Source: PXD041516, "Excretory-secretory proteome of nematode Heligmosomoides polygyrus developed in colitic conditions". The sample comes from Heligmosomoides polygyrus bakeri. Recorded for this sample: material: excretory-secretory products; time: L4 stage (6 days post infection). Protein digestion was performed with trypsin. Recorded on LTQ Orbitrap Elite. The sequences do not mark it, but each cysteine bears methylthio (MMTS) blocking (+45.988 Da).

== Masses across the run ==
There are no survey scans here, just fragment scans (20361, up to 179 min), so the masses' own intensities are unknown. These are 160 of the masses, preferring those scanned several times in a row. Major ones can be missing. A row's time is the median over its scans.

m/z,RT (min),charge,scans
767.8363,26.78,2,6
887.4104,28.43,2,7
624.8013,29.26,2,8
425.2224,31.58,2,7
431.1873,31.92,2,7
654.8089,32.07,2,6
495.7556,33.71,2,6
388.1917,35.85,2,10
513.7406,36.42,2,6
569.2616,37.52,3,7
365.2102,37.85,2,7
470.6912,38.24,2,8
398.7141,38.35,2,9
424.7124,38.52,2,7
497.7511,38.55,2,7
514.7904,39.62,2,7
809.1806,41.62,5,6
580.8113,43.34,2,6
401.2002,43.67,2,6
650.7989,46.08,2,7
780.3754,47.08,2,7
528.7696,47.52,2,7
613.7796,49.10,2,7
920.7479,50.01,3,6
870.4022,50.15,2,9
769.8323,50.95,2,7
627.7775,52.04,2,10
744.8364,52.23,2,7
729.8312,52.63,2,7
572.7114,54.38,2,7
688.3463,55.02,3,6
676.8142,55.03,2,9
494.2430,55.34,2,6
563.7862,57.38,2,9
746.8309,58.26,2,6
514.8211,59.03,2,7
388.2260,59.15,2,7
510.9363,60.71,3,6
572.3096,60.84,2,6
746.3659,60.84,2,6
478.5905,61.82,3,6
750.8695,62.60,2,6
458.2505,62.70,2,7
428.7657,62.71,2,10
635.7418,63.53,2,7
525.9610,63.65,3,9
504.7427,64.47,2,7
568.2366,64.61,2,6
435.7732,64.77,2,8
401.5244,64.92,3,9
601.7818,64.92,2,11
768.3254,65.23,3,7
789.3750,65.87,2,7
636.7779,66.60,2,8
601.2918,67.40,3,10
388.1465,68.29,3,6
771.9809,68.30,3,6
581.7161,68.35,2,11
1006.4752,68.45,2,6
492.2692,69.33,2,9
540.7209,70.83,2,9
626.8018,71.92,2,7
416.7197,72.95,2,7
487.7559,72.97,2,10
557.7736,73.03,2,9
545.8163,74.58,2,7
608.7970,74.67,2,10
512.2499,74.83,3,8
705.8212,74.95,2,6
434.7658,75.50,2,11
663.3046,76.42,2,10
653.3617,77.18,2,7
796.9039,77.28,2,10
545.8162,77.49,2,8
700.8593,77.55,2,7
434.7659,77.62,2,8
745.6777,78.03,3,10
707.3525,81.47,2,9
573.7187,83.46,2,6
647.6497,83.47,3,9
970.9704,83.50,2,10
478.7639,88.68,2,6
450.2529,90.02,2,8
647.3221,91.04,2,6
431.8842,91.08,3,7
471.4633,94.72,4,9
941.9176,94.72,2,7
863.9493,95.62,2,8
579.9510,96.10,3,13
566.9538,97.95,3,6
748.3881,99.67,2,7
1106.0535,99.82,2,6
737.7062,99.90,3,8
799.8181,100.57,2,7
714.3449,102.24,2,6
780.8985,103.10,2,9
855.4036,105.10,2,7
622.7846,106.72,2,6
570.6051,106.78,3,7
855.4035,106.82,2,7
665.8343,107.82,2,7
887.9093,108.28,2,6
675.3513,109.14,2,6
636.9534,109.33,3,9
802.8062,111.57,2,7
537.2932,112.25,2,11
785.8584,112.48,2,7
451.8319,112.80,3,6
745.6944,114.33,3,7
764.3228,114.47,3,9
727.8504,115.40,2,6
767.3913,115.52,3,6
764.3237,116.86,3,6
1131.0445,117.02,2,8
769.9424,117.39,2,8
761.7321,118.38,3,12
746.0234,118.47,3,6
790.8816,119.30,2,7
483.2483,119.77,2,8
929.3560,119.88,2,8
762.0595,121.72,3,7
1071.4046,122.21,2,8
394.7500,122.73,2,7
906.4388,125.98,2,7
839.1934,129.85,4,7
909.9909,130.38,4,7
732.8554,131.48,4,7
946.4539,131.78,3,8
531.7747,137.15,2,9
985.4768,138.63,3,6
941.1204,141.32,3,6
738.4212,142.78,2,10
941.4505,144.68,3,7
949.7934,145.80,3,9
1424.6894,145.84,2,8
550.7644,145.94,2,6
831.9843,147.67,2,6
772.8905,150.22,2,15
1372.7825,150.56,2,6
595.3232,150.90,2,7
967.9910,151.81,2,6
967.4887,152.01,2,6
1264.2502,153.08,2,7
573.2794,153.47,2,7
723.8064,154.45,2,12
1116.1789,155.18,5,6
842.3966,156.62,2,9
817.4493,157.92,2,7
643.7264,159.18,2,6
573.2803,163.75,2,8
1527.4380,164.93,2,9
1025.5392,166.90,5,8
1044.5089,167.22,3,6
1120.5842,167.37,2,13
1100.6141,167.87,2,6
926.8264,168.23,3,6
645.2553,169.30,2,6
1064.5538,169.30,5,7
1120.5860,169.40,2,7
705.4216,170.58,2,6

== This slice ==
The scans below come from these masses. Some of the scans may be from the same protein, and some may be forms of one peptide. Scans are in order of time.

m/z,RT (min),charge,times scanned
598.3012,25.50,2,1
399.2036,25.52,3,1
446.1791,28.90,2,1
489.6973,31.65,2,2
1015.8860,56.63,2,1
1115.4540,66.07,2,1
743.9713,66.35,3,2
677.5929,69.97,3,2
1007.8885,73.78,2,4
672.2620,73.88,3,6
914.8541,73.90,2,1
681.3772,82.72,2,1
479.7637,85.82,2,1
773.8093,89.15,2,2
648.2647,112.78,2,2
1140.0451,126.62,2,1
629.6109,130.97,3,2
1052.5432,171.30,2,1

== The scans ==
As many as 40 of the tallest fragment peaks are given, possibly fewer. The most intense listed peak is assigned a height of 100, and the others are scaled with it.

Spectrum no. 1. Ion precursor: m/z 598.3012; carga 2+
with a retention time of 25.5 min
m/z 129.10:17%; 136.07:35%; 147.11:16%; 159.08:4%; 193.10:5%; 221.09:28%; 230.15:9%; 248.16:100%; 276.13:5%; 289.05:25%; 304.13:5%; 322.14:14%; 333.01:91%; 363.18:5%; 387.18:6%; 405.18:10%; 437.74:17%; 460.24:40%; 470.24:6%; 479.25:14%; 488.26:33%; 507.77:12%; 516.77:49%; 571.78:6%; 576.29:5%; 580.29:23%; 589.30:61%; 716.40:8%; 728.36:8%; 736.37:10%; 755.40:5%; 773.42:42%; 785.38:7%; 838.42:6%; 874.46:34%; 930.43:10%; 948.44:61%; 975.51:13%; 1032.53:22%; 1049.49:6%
Assignment: YGTTGQKPDTK
P(correct): 0.99
Lower-ranked matches: n/a
From: HTH_48 domain-containing protein (HPBE_LOCUS6967, A0A183FJ27)
What each peak is:
  147.11 y1 +K
  248.16 y2 +T
  460.24 y4 +PD
  716.40 y6 +QK
  773.42 y7 +G
  874.46 y8 +T
  437.74 y8^2
  975.51 y9 +T
  488.26 y9^2
  1032.53 y10 +G
  516.77 y10^2
  221.09 b2 +YG
  322.14 b3 +T
  736.37 b7
  948.44 b9 +PD
  1049.49 b10 +T
  129.10 y1-H2O
  230.15 y2-H2O
  755.40 y7-H2O
  479.25 y9-H2O^2
  507.77 y10-H2O^2
  304.13 b3-H2O
  405.18 b4-H2O
  930.43 b9-H2O
  193.10 a2
  589.30 parent-H2O^2
  159.08 GT internal
  136.07 immonium Y

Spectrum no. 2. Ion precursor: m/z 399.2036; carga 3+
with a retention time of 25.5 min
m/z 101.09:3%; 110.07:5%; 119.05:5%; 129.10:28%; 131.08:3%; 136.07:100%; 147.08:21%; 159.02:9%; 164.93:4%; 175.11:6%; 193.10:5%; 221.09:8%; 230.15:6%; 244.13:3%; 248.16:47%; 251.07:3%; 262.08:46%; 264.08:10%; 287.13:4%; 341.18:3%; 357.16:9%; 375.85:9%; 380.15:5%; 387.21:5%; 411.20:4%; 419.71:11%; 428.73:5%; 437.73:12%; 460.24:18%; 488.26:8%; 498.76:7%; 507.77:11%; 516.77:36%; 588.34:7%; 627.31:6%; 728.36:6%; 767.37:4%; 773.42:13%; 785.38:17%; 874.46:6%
The same neutral mass as scan 1, in a different charge state and at about the same time. The peaks in common include scan 1's b2, y2, y4, y7, y8, y8^2, y9^2 and y10^2.
Assignment: YGTTGQKPDTK
P(correct): 0.99
Lower-ranked matches: n/a
From: HTH_48 domain-containing protein (HPBE_LOCUS6967, A0A183FJ27)
What each peak is:
  248.16 y2 +TK
  460.24 y4 +PD
  588.34 y5 +K
  773.42 y7 +GQ
  387.21 y7^2
  874.46 y8 +T
  437.73 y8^2
  488.26 y9^2 +T
  516.77 y10^2 +G
  221.09 b2 +YG
  230.15 y2-H2O
  428.73 y8-H2O^2
  507.77 y10-H2O^2
  193.10 a2
  287.13 TGQ internal
  341.18 KPD internal
  136.07 immonium Y

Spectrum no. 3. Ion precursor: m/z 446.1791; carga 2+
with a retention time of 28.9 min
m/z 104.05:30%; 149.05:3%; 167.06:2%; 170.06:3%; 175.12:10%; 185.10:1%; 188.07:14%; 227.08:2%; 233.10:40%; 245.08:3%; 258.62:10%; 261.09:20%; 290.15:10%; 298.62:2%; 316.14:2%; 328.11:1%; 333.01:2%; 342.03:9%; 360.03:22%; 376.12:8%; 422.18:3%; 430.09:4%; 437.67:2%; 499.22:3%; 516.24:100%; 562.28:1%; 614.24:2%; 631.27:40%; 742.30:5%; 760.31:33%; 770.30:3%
Assignment: MEDPEDR
P(correct): 0.98
Lower-ranked matches: n/a
From: Secreted protein (HPBE_LOCUS10656, A0A183FRZ5)
What each peak is:
  175.12 y1 +R
  290.15 y2 +D
  516.24 y4 +PE
  258.62 y4^2
  631.27 y5 +D
  316.14 y5^2
  760.31 y6 +E
  261.09 b2 +ME
  376.12 b3 +D
  499.22 y4-NH3
  614.24 y5-NH3
  742.30 y6-H2O
  233.10 a2
  245.08 ED internal
  104.05 immonium M

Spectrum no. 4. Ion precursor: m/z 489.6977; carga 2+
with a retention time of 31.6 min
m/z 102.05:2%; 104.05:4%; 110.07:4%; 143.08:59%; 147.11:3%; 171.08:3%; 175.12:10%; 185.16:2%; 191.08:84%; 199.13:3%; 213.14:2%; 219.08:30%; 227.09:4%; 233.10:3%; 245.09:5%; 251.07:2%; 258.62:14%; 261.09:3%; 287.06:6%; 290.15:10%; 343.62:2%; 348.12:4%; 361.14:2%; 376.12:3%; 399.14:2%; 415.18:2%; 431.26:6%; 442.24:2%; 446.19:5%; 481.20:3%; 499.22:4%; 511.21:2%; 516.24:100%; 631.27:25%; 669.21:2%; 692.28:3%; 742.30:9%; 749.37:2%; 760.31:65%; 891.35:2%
Against scan 3, this peptide measures about 87.04 Da heavier. Recurring here: scan 3's y1, y2, y4, y5 and y6. Moved by the same mass: scan 3's b2 to 348.12 (b3 here).
Assignment: SMEDPEDR
P(correct): 0.99
Lower-ranked matches: n/a
From: Secreted protein (HPBE_LOCUS10656, A0A183FRZ5)
What each peak is:
  175.12 y1 +R
  290.15 y2 +D
  516.24 y4 +PE
  631.27 y5 +D
  760.31 y6 +E
  891.35 y7 +M
  219.08 b2 +SM
  348.12 b3 +E
  499.22 y4-NH3
  742.30 y6-H2O
  191.08 a2
  233.10 ME-CO internal
  261.09 ME internal
  376.12 MED internal
  102.05 immonium E
  104.05 immonium M

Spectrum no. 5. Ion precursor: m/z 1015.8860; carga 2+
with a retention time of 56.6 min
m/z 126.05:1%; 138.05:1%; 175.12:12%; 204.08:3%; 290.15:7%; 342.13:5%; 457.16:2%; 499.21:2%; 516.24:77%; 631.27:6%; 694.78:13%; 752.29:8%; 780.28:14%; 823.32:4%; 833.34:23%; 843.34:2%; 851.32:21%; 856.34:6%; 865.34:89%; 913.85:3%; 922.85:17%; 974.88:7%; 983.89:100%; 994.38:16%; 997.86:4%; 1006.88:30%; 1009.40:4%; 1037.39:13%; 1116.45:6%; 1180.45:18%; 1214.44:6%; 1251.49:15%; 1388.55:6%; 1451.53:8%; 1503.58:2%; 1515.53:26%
Relative to scan 4, this peptide measures about 1052.38 Da heavier. The peaks in common include that scan's y1, y2, y4 and y5.
Assignment: GEDPEDHAWSM(+15.99)EDPEDR
P(correct): 0.99
Lower-ranked matches: n/a
From: Secreted protein (HPBE_LOCUS10656, A0A183FRZ5)
What each peak is:
  175.12 y1 +R
  290.15 y2 +D
  516.24 y4 +PE
  631.27 y5 +D
  994.38 y8 +SM(+15.99)E
  1180.45 y9 +W
  1251.49 y10 +A
  1388.55 y11 +H
  694.78 y11^2
  1503.58 y12 +D
  752.29 y12^2
  865.34 y14^2 +PE
  922.85 y15^2 +D
  780.28 b7
  851.32 b8 +A
  1037.39 b9 +W
  1515.53 b13
  499.21 y4-NH3
  1116.45 y9-CH4SO
  833.34 y14-CH4SO^2
  856.34 y14-H2O^2
  913.85 y15-H2O^2
  1451.53 b13-CH4SO
  823.32 a8
  1009.40 a9
  983.89 parent-CH4SO^2
  1006.88 parent-H2O^2
  342.13 EDP internal
  457.16 DPED internal

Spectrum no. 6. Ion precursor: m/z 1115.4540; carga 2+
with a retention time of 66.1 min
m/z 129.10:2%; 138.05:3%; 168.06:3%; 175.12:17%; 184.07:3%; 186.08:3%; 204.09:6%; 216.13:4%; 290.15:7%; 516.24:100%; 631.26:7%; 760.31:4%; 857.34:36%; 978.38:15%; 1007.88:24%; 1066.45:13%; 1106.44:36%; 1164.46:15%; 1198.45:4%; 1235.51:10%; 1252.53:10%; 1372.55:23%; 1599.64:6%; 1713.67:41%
Against scan 4, this peptide measures about 1251.51 Da heavier. The peaks in common include scan 4's y1, y2, y4, y5 and y6. Shifted by that mass: scan 4's b3 to 1599.64 (b14 here).
Assignment: SKGEDPEDHAWSMEDPEDR
P(correct): 0.99
Lower-ranked matches: n/a
From: Secreted protein (HPBE_LOCUS10656, A0A183FRZ5)
What each peak is:
  175.12 y1 +R
  290.15 y2 +D
  516.24 y4 +PE
  631.26 y5 +D
  760.31 y6 +E
  978.38 y8 +SM
  1164.46 y9 +W
  1235.51 y10 +A
  1372.55 y11 +H
  1713.67 y14 +PED
  857.34 y14^2
  1007.88 y17^2 +GED
  216.13 b2 +SK
  1066.45 b10
  1252.53 b11 +W
  1599.64 b14 +SME
  1106.44 parent-H2O^2

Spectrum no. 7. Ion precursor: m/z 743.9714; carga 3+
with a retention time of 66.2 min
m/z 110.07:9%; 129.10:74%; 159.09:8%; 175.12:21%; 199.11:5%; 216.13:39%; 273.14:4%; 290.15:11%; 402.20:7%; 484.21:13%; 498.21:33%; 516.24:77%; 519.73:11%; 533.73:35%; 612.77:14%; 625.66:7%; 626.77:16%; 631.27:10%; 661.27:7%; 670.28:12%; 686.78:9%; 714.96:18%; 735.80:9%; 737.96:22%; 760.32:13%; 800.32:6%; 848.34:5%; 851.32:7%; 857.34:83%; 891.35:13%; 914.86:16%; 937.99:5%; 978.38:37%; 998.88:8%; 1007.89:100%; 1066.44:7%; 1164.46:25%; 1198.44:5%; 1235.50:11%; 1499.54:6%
Same neutral mass as scan 6, at another charge and at about the same time. Recurring here: that scan's y4, y5, y6, y8, y9, y10, y14^2 and y17^2.
Assignment: SKGEDPEDHAWSMEDPEDR
P(correct): 0.99
Lower-ranked matches: n/a
From: Secreted protein (HPBE_LOCUS10656, A0A183FRZ5)
What each peak is:
  175.12 y1 +R
  290.15 y2 +D
  516.24 y4 +PE
  631.27 y5 +D
  760.32 y6 +E
  891.35 y7 +M
  978.38 y8 +S
  1164.46 y9 +W
  1235.50 y10 +A
  686.78 y11^2 +H
  857.34 y14^2 +PED
  914.86 y15^2 +D
  1007.89 y17^2 +GE
  714.96 y18^3 +K
  216.13 b2 +SK
  402.20 b4 +GE
  498.21 b9^2
  1066.44 b10 +A
  533.73 b10^2
  626.77 b11^2 +W
  670.28 b12^2 +S
  735.80 b13^2 +M
  800.32 b14^2 +E
  848.34 y14-H2O^2
  998.88 y17-H2O^2
  199.11 b2-NH3
  661.27 b12-H2O^2
  737.96 parent-H2O^3
  110.07 immonium H
  159.09 immonium W

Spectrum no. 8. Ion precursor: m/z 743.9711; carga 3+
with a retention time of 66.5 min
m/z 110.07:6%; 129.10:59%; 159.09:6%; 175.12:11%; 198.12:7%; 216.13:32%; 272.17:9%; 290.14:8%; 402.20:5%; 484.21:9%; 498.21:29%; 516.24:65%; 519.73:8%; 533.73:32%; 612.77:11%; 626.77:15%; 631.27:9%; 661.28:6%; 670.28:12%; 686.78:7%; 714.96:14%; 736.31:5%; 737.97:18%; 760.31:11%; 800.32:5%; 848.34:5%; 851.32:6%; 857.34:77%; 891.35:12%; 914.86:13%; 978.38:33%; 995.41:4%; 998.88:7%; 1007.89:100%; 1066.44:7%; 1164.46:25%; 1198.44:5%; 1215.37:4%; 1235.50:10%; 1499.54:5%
The same precursor as scan 7 and at about the same time. Shared peaks include scan 7's y8, y9, y10, y11^2, y14^2, y15^2, y17^2 and y18^3.
Assignment: SKGEDPEDHAWSMEDPEDR
P(correct): 0.99
Lower-ranked matches: n/a
From: Secreted protein (HPBE_LOCUS10656, A0A183FRZ5)
What each peak is:
  175.12 y1 +R
  290.14 y2 +D
  516.24 y4 +PE
  631.27 y5 +D
  760.31 y6 +E
  891.35 y7 +M
  978.38 y8 +S
  1164.46 y9 +W
  1235.50 y10 +A
  686.78 y11^2 +H
  857.34 y14^2 +PED
  914.86 y15^2 +D
  1007.89 y17^2 +GE
  714.96 y18^3 +K
  216.13 b2 +SK
  402.20 b4 +GE
  995.41 b9
  498.21 b9^2
  1066.44 b10 +A
  533.73 b10^2
  626.77 b11^2 +W
  670.28 b12^2 +S
  800.32 b14^2 +ME
  848.34 y14-H2O^2
  998.88 y17-H2O^2
  198.12 b2-H2O
  661.28 b12-H2O^2
  737.97 parent-H2O^3
  736.31 PEDHAW internal
  110.07 immonium H
  159.09 immonium W

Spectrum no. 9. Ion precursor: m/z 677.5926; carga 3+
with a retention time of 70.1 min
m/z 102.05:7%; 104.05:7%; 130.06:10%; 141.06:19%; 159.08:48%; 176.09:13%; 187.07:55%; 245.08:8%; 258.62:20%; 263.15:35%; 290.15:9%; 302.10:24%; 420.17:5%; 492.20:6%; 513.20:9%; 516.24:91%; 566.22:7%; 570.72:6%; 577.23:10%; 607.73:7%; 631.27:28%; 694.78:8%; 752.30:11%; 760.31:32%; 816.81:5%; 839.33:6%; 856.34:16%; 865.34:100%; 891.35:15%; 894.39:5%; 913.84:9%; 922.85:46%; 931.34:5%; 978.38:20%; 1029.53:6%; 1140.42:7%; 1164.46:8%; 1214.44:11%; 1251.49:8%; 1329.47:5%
Relative to scan 4, the neutral mass is about 1052.38 Da heavier. The peaks in common include that scan's y2, y4, y5, y6 and y7.
Assignment: GEDPEDHSWSMEDPEDR
P(correct): 0.99
Lower-ranked matches: n/a
From: Secreted protein (HPBE_LOCUS10656, A0A183FRZ5)
What each peak is:
  290.15 y2 +DR
  516.24 y4 +PE
  258.62 y4^2
  631.27 y5 +D
  760.31 y6 +E
  891.35 y7 +M
  978.38 y8 +S
  1164.46 y9 +W
  1251.49 y10 +S
  694.78 y11^2 +H
  752.30 y12^2 +D
  816.81 y13^2 +E
  865.34 y14^2 +P
  577.23 y14^3
  922.85 y15^2 +D
  187.07 b2 +GE
  302.10 b3 +D
  1140.42 b10
  570.72 b10^2
  856.34 y14-H2O^2
  913.84 y15-H2O^2
  159.08 a2
  566.22 PEDHS internal
  102.05 immonium E
  104.05 immonium M

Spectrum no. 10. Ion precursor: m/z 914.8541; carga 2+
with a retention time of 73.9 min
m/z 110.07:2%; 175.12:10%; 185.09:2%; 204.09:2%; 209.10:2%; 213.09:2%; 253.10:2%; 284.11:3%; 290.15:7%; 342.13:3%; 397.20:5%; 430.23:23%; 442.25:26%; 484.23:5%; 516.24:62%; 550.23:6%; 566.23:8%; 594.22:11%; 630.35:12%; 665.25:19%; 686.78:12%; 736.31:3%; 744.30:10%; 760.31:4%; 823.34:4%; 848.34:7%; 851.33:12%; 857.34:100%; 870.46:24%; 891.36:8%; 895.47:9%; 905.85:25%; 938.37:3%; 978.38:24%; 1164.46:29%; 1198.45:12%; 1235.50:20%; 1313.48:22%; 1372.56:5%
Against scan 8, this peptide measures about 401.20 Da lighter. Shared peaks include scan 8's y4, y6, y7, y8, y9, y10, y11^2 and y14^2. Shifted by that mass: scan 8's b9 to 594.22 (b5 here), b10 to 665.25 (b6 here).
Assignment: DPEDHAWSMEDPEDR
P(correct): 0.99
Lower-ranked matches: n/a
From: Secreted protein (HPBE_LOCUS10656, A0A183FRZ5)
What each peak is:
  175.12 y1 +R
  290.15 y2 +D
  516.24 y4 +PE
  760.31 y6 +ED
  891.36 y7 +M
  978.38 y8 +S
  1164.46 y9 +W
  1235.50 y10 +A
  1372.56 y11 +H
  686.78 y11^2
  744.30 y12^2 +D
  857.34 y14^2 +PE
  213.09 b2 +DP
  342.13 b3 +E
  594.22 b5 +DH
  665.25 b6 +A
  851.33 b7 +W
  938.37 b8 +S
  1198.45 b10 +ME
  1313.48 b11 +D
  848.34 y14-H2O^2
  185.09 a2
  823.34 a7
  905.85 parent-H2O^2
  209.10 HA internal
  550.23 PEDHA internal
  736.31 PEDHAW internal

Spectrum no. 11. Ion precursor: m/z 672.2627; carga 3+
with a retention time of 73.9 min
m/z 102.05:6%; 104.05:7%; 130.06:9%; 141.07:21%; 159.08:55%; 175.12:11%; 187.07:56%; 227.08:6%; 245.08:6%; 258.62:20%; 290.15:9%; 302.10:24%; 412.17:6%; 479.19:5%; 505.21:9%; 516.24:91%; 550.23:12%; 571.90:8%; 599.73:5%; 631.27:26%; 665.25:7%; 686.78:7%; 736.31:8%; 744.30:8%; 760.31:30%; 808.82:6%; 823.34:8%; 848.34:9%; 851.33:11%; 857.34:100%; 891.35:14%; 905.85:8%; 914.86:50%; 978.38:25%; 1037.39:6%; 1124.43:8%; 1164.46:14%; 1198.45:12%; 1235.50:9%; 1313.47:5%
Compared with scan 5, this peptide measures about 15.99 Da lighter. Shared peaks include that scan's b8, b9, y1, y2, y4 and y5. Shifted by that mass, divided by the ion's charge: scan 5's y8 to 978.38, y9 to 1164.46, y10 to 1235.50, y11^2 to 686.78, y12^2 to 744.30.
Assignment: GEDPEDHAWSMEDPEDR
P(correct): 0.99
Lower-ranked matches: n/a
From: Secreted protein (HPBE_LOCUS10656, A0A183FRZ5)
What each peak is:
  175.12 y1 +R
  290.15 y2 +D
  516.24 y4 +PE
  258.62 y4^2
  631.27 y5 +D
  760.31 y6 +E
  891.35 y7 +M
  978.38 y8 +S
  1164.46 y9 +W
  1235.50 y10 +A
  686.78 y11^2 +H
  744.30 y12^2 +D
  808.82 y13^2 +E
  857.34 y14^2 +P
  571.90 y14^3
  914.86 y15^2 +D
  187.07 b2 +GE
  302.10 b3 +D
  851.33 b8
  1037.39 b9 +W
  1124.43 b10 +S
  848.34 y14-H2O^2
  905.85 y15-H2O^2
  159.08 a2
  245.08 ED internal
  479.19 PEDH internal
  550.23 PEDHA internal
  736.31 PEDHAW internal
  102.05 immonium E
  104.05 immonium M

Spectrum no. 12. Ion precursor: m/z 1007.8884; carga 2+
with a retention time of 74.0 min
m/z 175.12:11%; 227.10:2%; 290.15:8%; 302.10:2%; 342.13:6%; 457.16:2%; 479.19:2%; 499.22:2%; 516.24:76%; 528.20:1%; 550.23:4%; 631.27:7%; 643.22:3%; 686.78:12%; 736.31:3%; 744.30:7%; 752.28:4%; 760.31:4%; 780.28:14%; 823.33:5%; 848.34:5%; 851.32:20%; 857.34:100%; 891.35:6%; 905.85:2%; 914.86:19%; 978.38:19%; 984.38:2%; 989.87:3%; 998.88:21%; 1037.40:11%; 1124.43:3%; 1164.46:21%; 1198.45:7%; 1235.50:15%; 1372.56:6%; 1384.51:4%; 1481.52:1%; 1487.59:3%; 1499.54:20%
Same neutral mass as scan 11, in a different charge state and at about the same time. Recurring here: scan 11's y7, y8, y9, y10, y11^2, y12^2, y14^2 and y15^2.
Assignment: GEDPEDHAWSMEDPEDR
P(correct): 0.99
Lower-ranked matches: n/a
From: Secreted protein (HPBE_LOCUS10656, A0A183FRZ5)
What each peak is:
  175.12 y1 +R
  290.15 y2 +D
  516.24 y4 +PE
  631.27 y5 +D
  760.31 y6 +E
  891.35 y7 +M
  978.38 y8 +S
  1164.46 y9 +W
  1235.50 y10 +A
  1372.56 y11 +H
  686.78 y11^2
  1487.59 y12 +D
  744.30 y12^2
  857.34 y14^2 +PE
  914.86 y15^2 +D
  302.10 b3 +GED
  528.20 b5 +PE
  643.22 b6 +D
  780.28 b7 +H
  851.32 b8 +A
  1037.40 b9 +W
  1124.43 b10 +S
  1384.51 b12 +ME
  1499.54 b13 +D
  499.22 y4-NH3
  848.34 y14-H2O^2
  905.85 y15-H2O^2
  1481.52 b13-H2O
  752.28 a7
  998.88 parent-H2O^2
  227.10 PE internal
  342.13 EDP internal
  457.16 DPED internal
  479.19 PEDH internal
  550.23 PEDHA internal
  736.31 PEDHAW internal

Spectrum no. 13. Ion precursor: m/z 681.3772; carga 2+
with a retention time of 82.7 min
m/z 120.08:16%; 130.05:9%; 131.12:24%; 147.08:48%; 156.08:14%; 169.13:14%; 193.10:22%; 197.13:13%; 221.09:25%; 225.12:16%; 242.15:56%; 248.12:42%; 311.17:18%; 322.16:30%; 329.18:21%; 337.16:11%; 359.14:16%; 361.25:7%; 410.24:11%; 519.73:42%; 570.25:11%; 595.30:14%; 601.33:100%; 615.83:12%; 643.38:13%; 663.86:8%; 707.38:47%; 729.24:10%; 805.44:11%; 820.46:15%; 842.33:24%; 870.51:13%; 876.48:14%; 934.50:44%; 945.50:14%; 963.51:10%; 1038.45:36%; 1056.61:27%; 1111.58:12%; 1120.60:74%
Assignment: LQSVNIGM(+15.99)AATLK
P(correct): 0.98
Lower-ranked matches: n/a
From: SCP domain-containing protein (HPBE_LOCUS19258, A0A183GB18)
What each peak is:
  707.38 y7
  820.46 y8 +I
  934.50 y9 +N
  1120.60 y11 +SV
  242.15 b2 +LQ
  329.18 b3 +S
  643.38 y7-CH4SO
  870.51 y9-CH4SO
  1056.61 y11-CH4SO
  615.83 y12-H2O^2
  225.12 b2-NH3
  311.17 b3-H2O
  410.24 b4-H2O

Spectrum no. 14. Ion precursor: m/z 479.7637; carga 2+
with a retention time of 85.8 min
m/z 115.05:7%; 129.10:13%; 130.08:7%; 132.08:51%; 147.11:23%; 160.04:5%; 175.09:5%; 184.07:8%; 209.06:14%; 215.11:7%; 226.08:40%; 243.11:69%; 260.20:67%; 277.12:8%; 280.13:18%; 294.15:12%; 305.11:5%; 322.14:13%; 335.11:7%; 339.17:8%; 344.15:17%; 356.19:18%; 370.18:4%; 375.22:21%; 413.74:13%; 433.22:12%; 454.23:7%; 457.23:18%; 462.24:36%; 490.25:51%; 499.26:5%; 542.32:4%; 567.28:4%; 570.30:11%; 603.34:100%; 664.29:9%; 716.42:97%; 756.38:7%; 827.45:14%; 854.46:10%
Assignment: NQLLDDLK
P(correct): 0.99
Lower-ranked matches: n/a
From: Sushi domain-containing protein (HPBE_LOCUS17915, A0A183G7X1)
What each peak is:
  147.11 y1 +K
  260.20 y2 +L
  375.22 y3 +D
  490.25 y4 +D
  603.34 y5 +L
  716.42 y6 +L
  243.11 b2 +NQ
  356.19 b3 +L
  827.45 y7-NH3
  413.74 y7-H2O^2
  226.08 b2-NH3
  339.17 b3-NH3
  567.28 b5-NH3
  215.11 a2
  344.15 LDD internal
  457.23 LLDD internal

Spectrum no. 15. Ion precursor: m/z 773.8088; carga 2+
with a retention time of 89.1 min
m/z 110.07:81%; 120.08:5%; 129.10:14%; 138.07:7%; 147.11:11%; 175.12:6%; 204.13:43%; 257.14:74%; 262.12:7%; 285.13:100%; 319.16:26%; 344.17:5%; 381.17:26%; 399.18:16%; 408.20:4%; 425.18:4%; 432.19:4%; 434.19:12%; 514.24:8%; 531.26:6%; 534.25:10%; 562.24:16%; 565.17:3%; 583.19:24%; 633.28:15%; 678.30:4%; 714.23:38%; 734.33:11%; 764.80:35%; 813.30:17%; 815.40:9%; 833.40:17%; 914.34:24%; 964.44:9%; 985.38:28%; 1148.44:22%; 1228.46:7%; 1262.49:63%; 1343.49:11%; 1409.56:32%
Assignment: HFNYATVMCDDGK
P(correct): 0.99
Lower-ranked matches: n/a
From: Cystatin domain-containing protein (HPBE_LOCUS15671, A0A183G2V3)
What each peak is:
  147.11 y1 +K
  204.13 y2 +G
  319.16 y3 +D
  434.19 y4 +D
  583.19 y5 +C
  714.23 y6 +M
  813.30 y7 +V
  914.34 y8 +T
  985.38 y9 +A
  1148.44 y10 +Y
  1262.49 y11 +N
  1409.56 y12 +F
  285.13 b2 +HF
  399.18 b3 +N
  562.24 b4 +Y
  633.28 b5 +A
  734.33 b6 +T
  833.40 b7 +V
  964.44 b8 +M
  1228.46 b10 +CD
  1343.49 b11 +D
  129.10 y1-H2O
  565.17 y5-H2O
  381.17 b3-H2O
  408.20 b7-H2O^2
  257.14 a2
  534.25 a4
  764.80 parent-H2O^2
  262.12 FN internal
  425.18 FNY internal
  110.07 immonium H
  120.08 immonium F

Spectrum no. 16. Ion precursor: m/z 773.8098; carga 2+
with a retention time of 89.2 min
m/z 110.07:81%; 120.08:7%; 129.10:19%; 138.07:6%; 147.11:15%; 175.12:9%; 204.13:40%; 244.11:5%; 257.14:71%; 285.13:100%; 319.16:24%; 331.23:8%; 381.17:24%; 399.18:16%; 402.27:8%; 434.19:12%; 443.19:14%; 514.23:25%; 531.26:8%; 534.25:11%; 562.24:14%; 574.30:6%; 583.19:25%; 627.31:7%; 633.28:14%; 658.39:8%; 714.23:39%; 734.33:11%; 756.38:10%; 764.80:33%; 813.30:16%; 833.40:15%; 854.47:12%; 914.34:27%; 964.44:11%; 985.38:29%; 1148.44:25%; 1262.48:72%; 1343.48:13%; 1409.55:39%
Same precursor as scan 15 and at about the same time. Shared peaks include scan 15's y5, y6, y7, y8, y9, y10, y11 and y12.
Assignment: HFNYATVMCDDGK
P(correct): 0.99
Lower-ranked matches: n/a
From: Cystatin domain-containing protein (HPBE_LOCUS15671, A0A183G2V3)
What each peak is:
  147.11 y1 +K
  204.13 y2 +G
  319.16 y3 +D
  434.19 y4 +D
  583.19 y5 +C
  714.23 y6 +M
  813.30 y7 +V
  914.34 y8 +T
  985.38 y9 +A
  1148.44 y10 +Y
  1262.48 y11 +N
  1409.55 y12 +F
  285.13 b2 +HF
  399.18 b3 +N
  562.24 b4 +Y
  633.28 b5 +A
  734.33 b6 +T
  833.40 b7 +V
  964.44 b8 +M
  1343.48 b11 +CDD
  129.10 y1-H2O
  381.17 b3-H2O
  257.14 a2
  534.25 a4
  764.80 parent-H2O^2
  110.07 immonium H
  120.08 immonium F

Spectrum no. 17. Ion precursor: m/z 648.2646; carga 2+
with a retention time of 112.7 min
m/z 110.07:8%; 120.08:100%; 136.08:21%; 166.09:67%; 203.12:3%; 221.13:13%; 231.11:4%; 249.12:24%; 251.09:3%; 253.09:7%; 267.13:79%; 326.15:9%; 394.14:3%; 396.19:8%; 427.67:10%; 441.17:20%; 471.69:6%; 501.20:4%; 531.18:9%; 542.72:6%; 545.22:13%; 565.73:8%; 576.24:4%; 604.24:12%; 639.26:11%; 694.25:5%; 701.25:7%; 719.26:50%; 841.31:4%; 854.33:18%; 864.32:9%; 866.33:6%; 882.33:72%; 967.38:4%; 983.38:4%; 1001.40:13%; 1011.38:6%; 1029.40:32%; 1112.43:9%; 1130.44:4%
Assignment: unknown

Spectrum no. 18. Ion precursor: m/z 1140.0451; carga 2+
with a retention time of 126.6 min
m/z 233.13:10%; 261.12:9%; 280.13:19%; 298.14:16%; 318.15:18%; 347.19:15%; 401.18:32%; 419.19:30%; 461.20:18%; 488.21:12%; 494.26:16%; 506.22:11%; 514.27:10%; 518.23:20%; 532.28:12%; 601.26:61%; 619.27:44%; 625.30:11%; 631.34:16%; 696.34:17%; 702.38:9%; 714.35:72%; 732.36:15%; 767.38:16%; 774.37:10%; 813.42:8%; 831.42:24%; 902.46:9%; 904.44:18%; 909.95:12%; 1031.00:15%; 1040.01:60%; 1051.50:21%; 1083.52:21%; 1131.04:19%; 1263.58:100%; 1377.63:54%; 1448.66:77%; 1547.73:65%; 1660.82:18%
Assignment: (+42.01)-ASPYGTIVANPDFHAAMFAEK
P(correct): 0.99
Lower-ranked matches: n/a
From: PUM-HD domain-containing protein (HPBE_LOCUS25471, A0A183GS02)
What each peak is:
  347.19 y3 +AEK
  494.26 y4 +F
  625.30 y5 +M
  696.34 y6 +A
  767.38 y7 +A
  904.44 y8 +H
  1051.50 y9 +F
  1263.58 y11 +PD
  1377.63 y12 +N
  1448.66 y13 +A
  1547.73 y14 +V
  774.37 y14^2
  1660.82 y15 +I
  909.95 y17^2 +GT
  1040.01 y19^2 +PY
  1083.52 y20^2 +S
  298.14 b3 +(+42.01)-ASP
  461.20 b4 +Y
  518.23 b5 +G
  619.27 b6 +T
  732.36 b7 +I
  831.42 b8 +V
  902.46 b9 +A
  1031.00 y19-H2O^2
  280.13 b3-H2O
  601.26 b6-H2O
  714.35 b7-H2O
  813.42 b8-H2O
  1131.04 parent-H2O^2
  233.13 PY-CO internal
  261.12 PY internal
  318.15 PYG internal
  419.19 PYGT internal
  532.28 PYGTI internal
  631.34 PYGTIV internal

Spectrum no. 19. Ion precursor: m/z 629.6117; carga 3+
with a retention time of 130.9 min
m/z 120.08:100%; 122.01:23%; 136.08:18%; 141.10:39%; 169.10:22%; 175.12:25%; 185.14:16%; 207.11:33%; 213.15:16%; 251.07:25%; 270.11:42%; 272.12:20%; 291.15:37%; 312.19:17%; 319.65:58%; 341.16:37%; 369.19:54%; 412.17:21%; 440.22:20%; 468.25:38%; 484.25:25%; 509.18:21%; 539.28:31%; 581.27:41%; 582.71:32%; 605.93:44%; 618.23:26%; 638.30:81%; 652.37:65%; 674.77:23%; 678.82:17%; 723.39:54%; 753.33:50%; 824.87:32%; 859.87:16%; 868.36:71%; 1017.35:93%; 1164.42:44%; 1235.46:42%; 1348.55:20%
Assignment: APGDVVLAFCDDGPDGHR
P(correct): 0.99
Lower-ranked matches: n/a
From: Sushi domain-containing protein (HPBE_LOCUS17915, A0A183G7X1)
What each peak is:
  175.12 y1 +R
  291.15 y5^2
  638.30 y6 +G
  319.65 y6^2
  753.33 y7 +D
  868.36 y8 +D
  1017.35 y9 +C
  509.18 y9^2
  1164.42 y10 +F
  582.71 y10^2
  1235.46 y11 +A
  618.23 y11^2
  1348.55 y12 +L
  674.77 y12^2
  859.87 y16^2
  605.93 y17^3 +P
  539.28 b6
  652.37 b7 +L
  141.10 a2
  272.12 GDV internal
  468.25 PGDVV internal
  120.08 immonium F

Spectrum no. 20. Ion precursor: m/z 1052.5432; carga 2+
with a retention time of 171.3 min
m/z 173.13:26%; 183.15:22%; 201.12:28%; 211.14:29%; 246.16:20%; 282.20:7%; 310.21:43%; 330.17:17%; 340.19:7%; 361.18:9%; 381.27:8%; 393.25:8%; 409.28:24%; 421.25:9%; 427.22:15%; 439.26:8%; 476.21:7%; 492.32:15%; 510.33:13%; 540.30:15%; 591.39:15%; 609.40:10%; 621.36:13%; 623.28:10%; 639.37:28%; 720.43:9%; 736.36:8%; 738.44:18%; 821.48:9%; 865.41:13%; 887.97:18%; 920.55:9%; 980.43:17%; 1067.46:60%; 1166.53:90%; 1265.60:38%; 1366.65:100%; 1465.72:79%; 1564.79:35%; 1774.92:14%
Assignment: SIEPIVVTVVSDELFDDAR
P(correct): 0.99
Lower-ranked matches: n/a
From: Cystatin domain-containing protein (HPBE_LOCUS15671, A0A183G2V3)
What each peak is:
  246.16 y2 +AR
  361.18 y3 +D
  476.21 y4 +D
  623.28 y5 +F
  736.36 y6 +L
  865.41 y7 +E
  980.43 y8 +D
  1067.46 y9 +S
  1166.53 y10 +V
  1265.60 y11 +V
  1366.65 y12 +T
  1465.72 y13 +V
  1564.79 y14 +V
  1774.92 y16 +PI
  887.97 y16^2
  201.12 b2 +SI
  330.17 b3 +E
  427.22 b4 +P
  540.30 b5 +I
  639.37 b6 +V
  738.44 b7 +V
  621.36 b6-H2O
  720.43 b7-H2O
  821.48 b8-H2O
  920.55 b9-H2O
  173.13 a2
  183.15 PI-CO internal
  211.14 PI internal
  310.21 PIV internal
  340.19 IEP internal
  409.28 PIVV internal
  439.26 EPIV internal
  510.33 PIVVT internal
  609.40 PIVVTV internal

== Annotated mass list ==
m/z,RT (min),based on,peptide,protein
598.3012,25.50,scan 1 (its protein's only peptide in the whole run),YGTTGQKPDTK,HTH_48 domain-containing protein (A0A183FJ27) (rests on one peptide)
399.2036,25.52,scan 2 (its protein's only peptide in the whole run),YGTTGQKPDTK,HTH_48 domain-containing protein (A0A183FJ27) (rests on one peptide)
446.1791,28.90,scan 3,MEDPEDR,Secreted protein (A0A183FRZ5)
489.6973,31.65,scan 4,SMEDPEDR,Secreted protein (A0A183FRZ5)
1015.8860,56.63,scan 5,GEDPEDHAWSM(+15.99)EDPEDR,Secreted protein (A0A183FRZ5)
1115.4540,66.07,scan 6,SKGEDPEDHAWSMEDPEDR,Secreted protein (A0A183FRZ5)
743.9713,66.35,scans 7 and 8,SKGEDPEDHAWSMEDPEDR,Secreted protein (A0A183FRZ5)
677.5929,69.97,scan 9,GEDPEDHSWSMEDPEDR,Secreted protein (A0A183FRZ5)
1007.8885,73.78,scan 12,GEDPEDHAWSMEDPEDR,Secreted protein (A0A183FRZ5)
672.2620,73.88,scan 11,GEDPEDHAWSMEDPEDR,Secreted protein (A0A183FRZ5)
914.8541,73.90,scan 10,DPEDHAWSMEDPEDR,Secreted protein (A0A183FRZ5)
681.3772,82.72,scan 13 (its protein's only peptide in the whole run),LQSVNIGM(+15.99)AATLK,SCP domain-containing protein (A0A183GB18) (rests on one peptide)
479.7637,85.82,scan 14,NQLLDDLK,Sushi domain-containing protein (A0A183G7X1)
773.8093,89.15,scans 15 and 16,HFNYATVMCDDGK,Cystatin domain-containing protein (A0A183G2V3)
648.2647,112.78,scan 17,unassigned,-
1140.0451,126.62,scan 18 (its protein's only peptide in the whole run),(+42.01)-ASPYGTIVANPDFHAAMFAEK,PUM-HD domain-containing protein (A0A183GS02) (rests on one peptide)
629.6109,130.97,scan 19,APGDVVLAFCDDGPDGHR,Sushi domain-containing protein (A0A183G7X1)
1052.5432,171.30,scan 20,SIEPIVVTVVSDELFDDAR,Cystatin domain-containing protein (A0A183G2V3)

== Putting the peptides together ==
- Scans 3, 4, 5, 6, 7, 8, 9, 10, 11 and 12: 6 peptides of Secreted protein (HPBE_LOCUS10656, A0A183FRZ5). These scans cover residues 34-41, 46-62 and 65-83 of its 98 residues.
- Scans 14 and 19: 2 peptides of Sushi domain-containing protein (HPBE_LOCUS17915, A0A183G7X1). These scans cover residues 24-31 and 42-59 of its 86 residues.
- Scans 15, 16 and 20: 2 peptides of Cystatin domain-containing protein (HPBE_LOCUS15671, A0A183G2V3). These scans cover residues 7-25 and 74-86 of its 89 residues.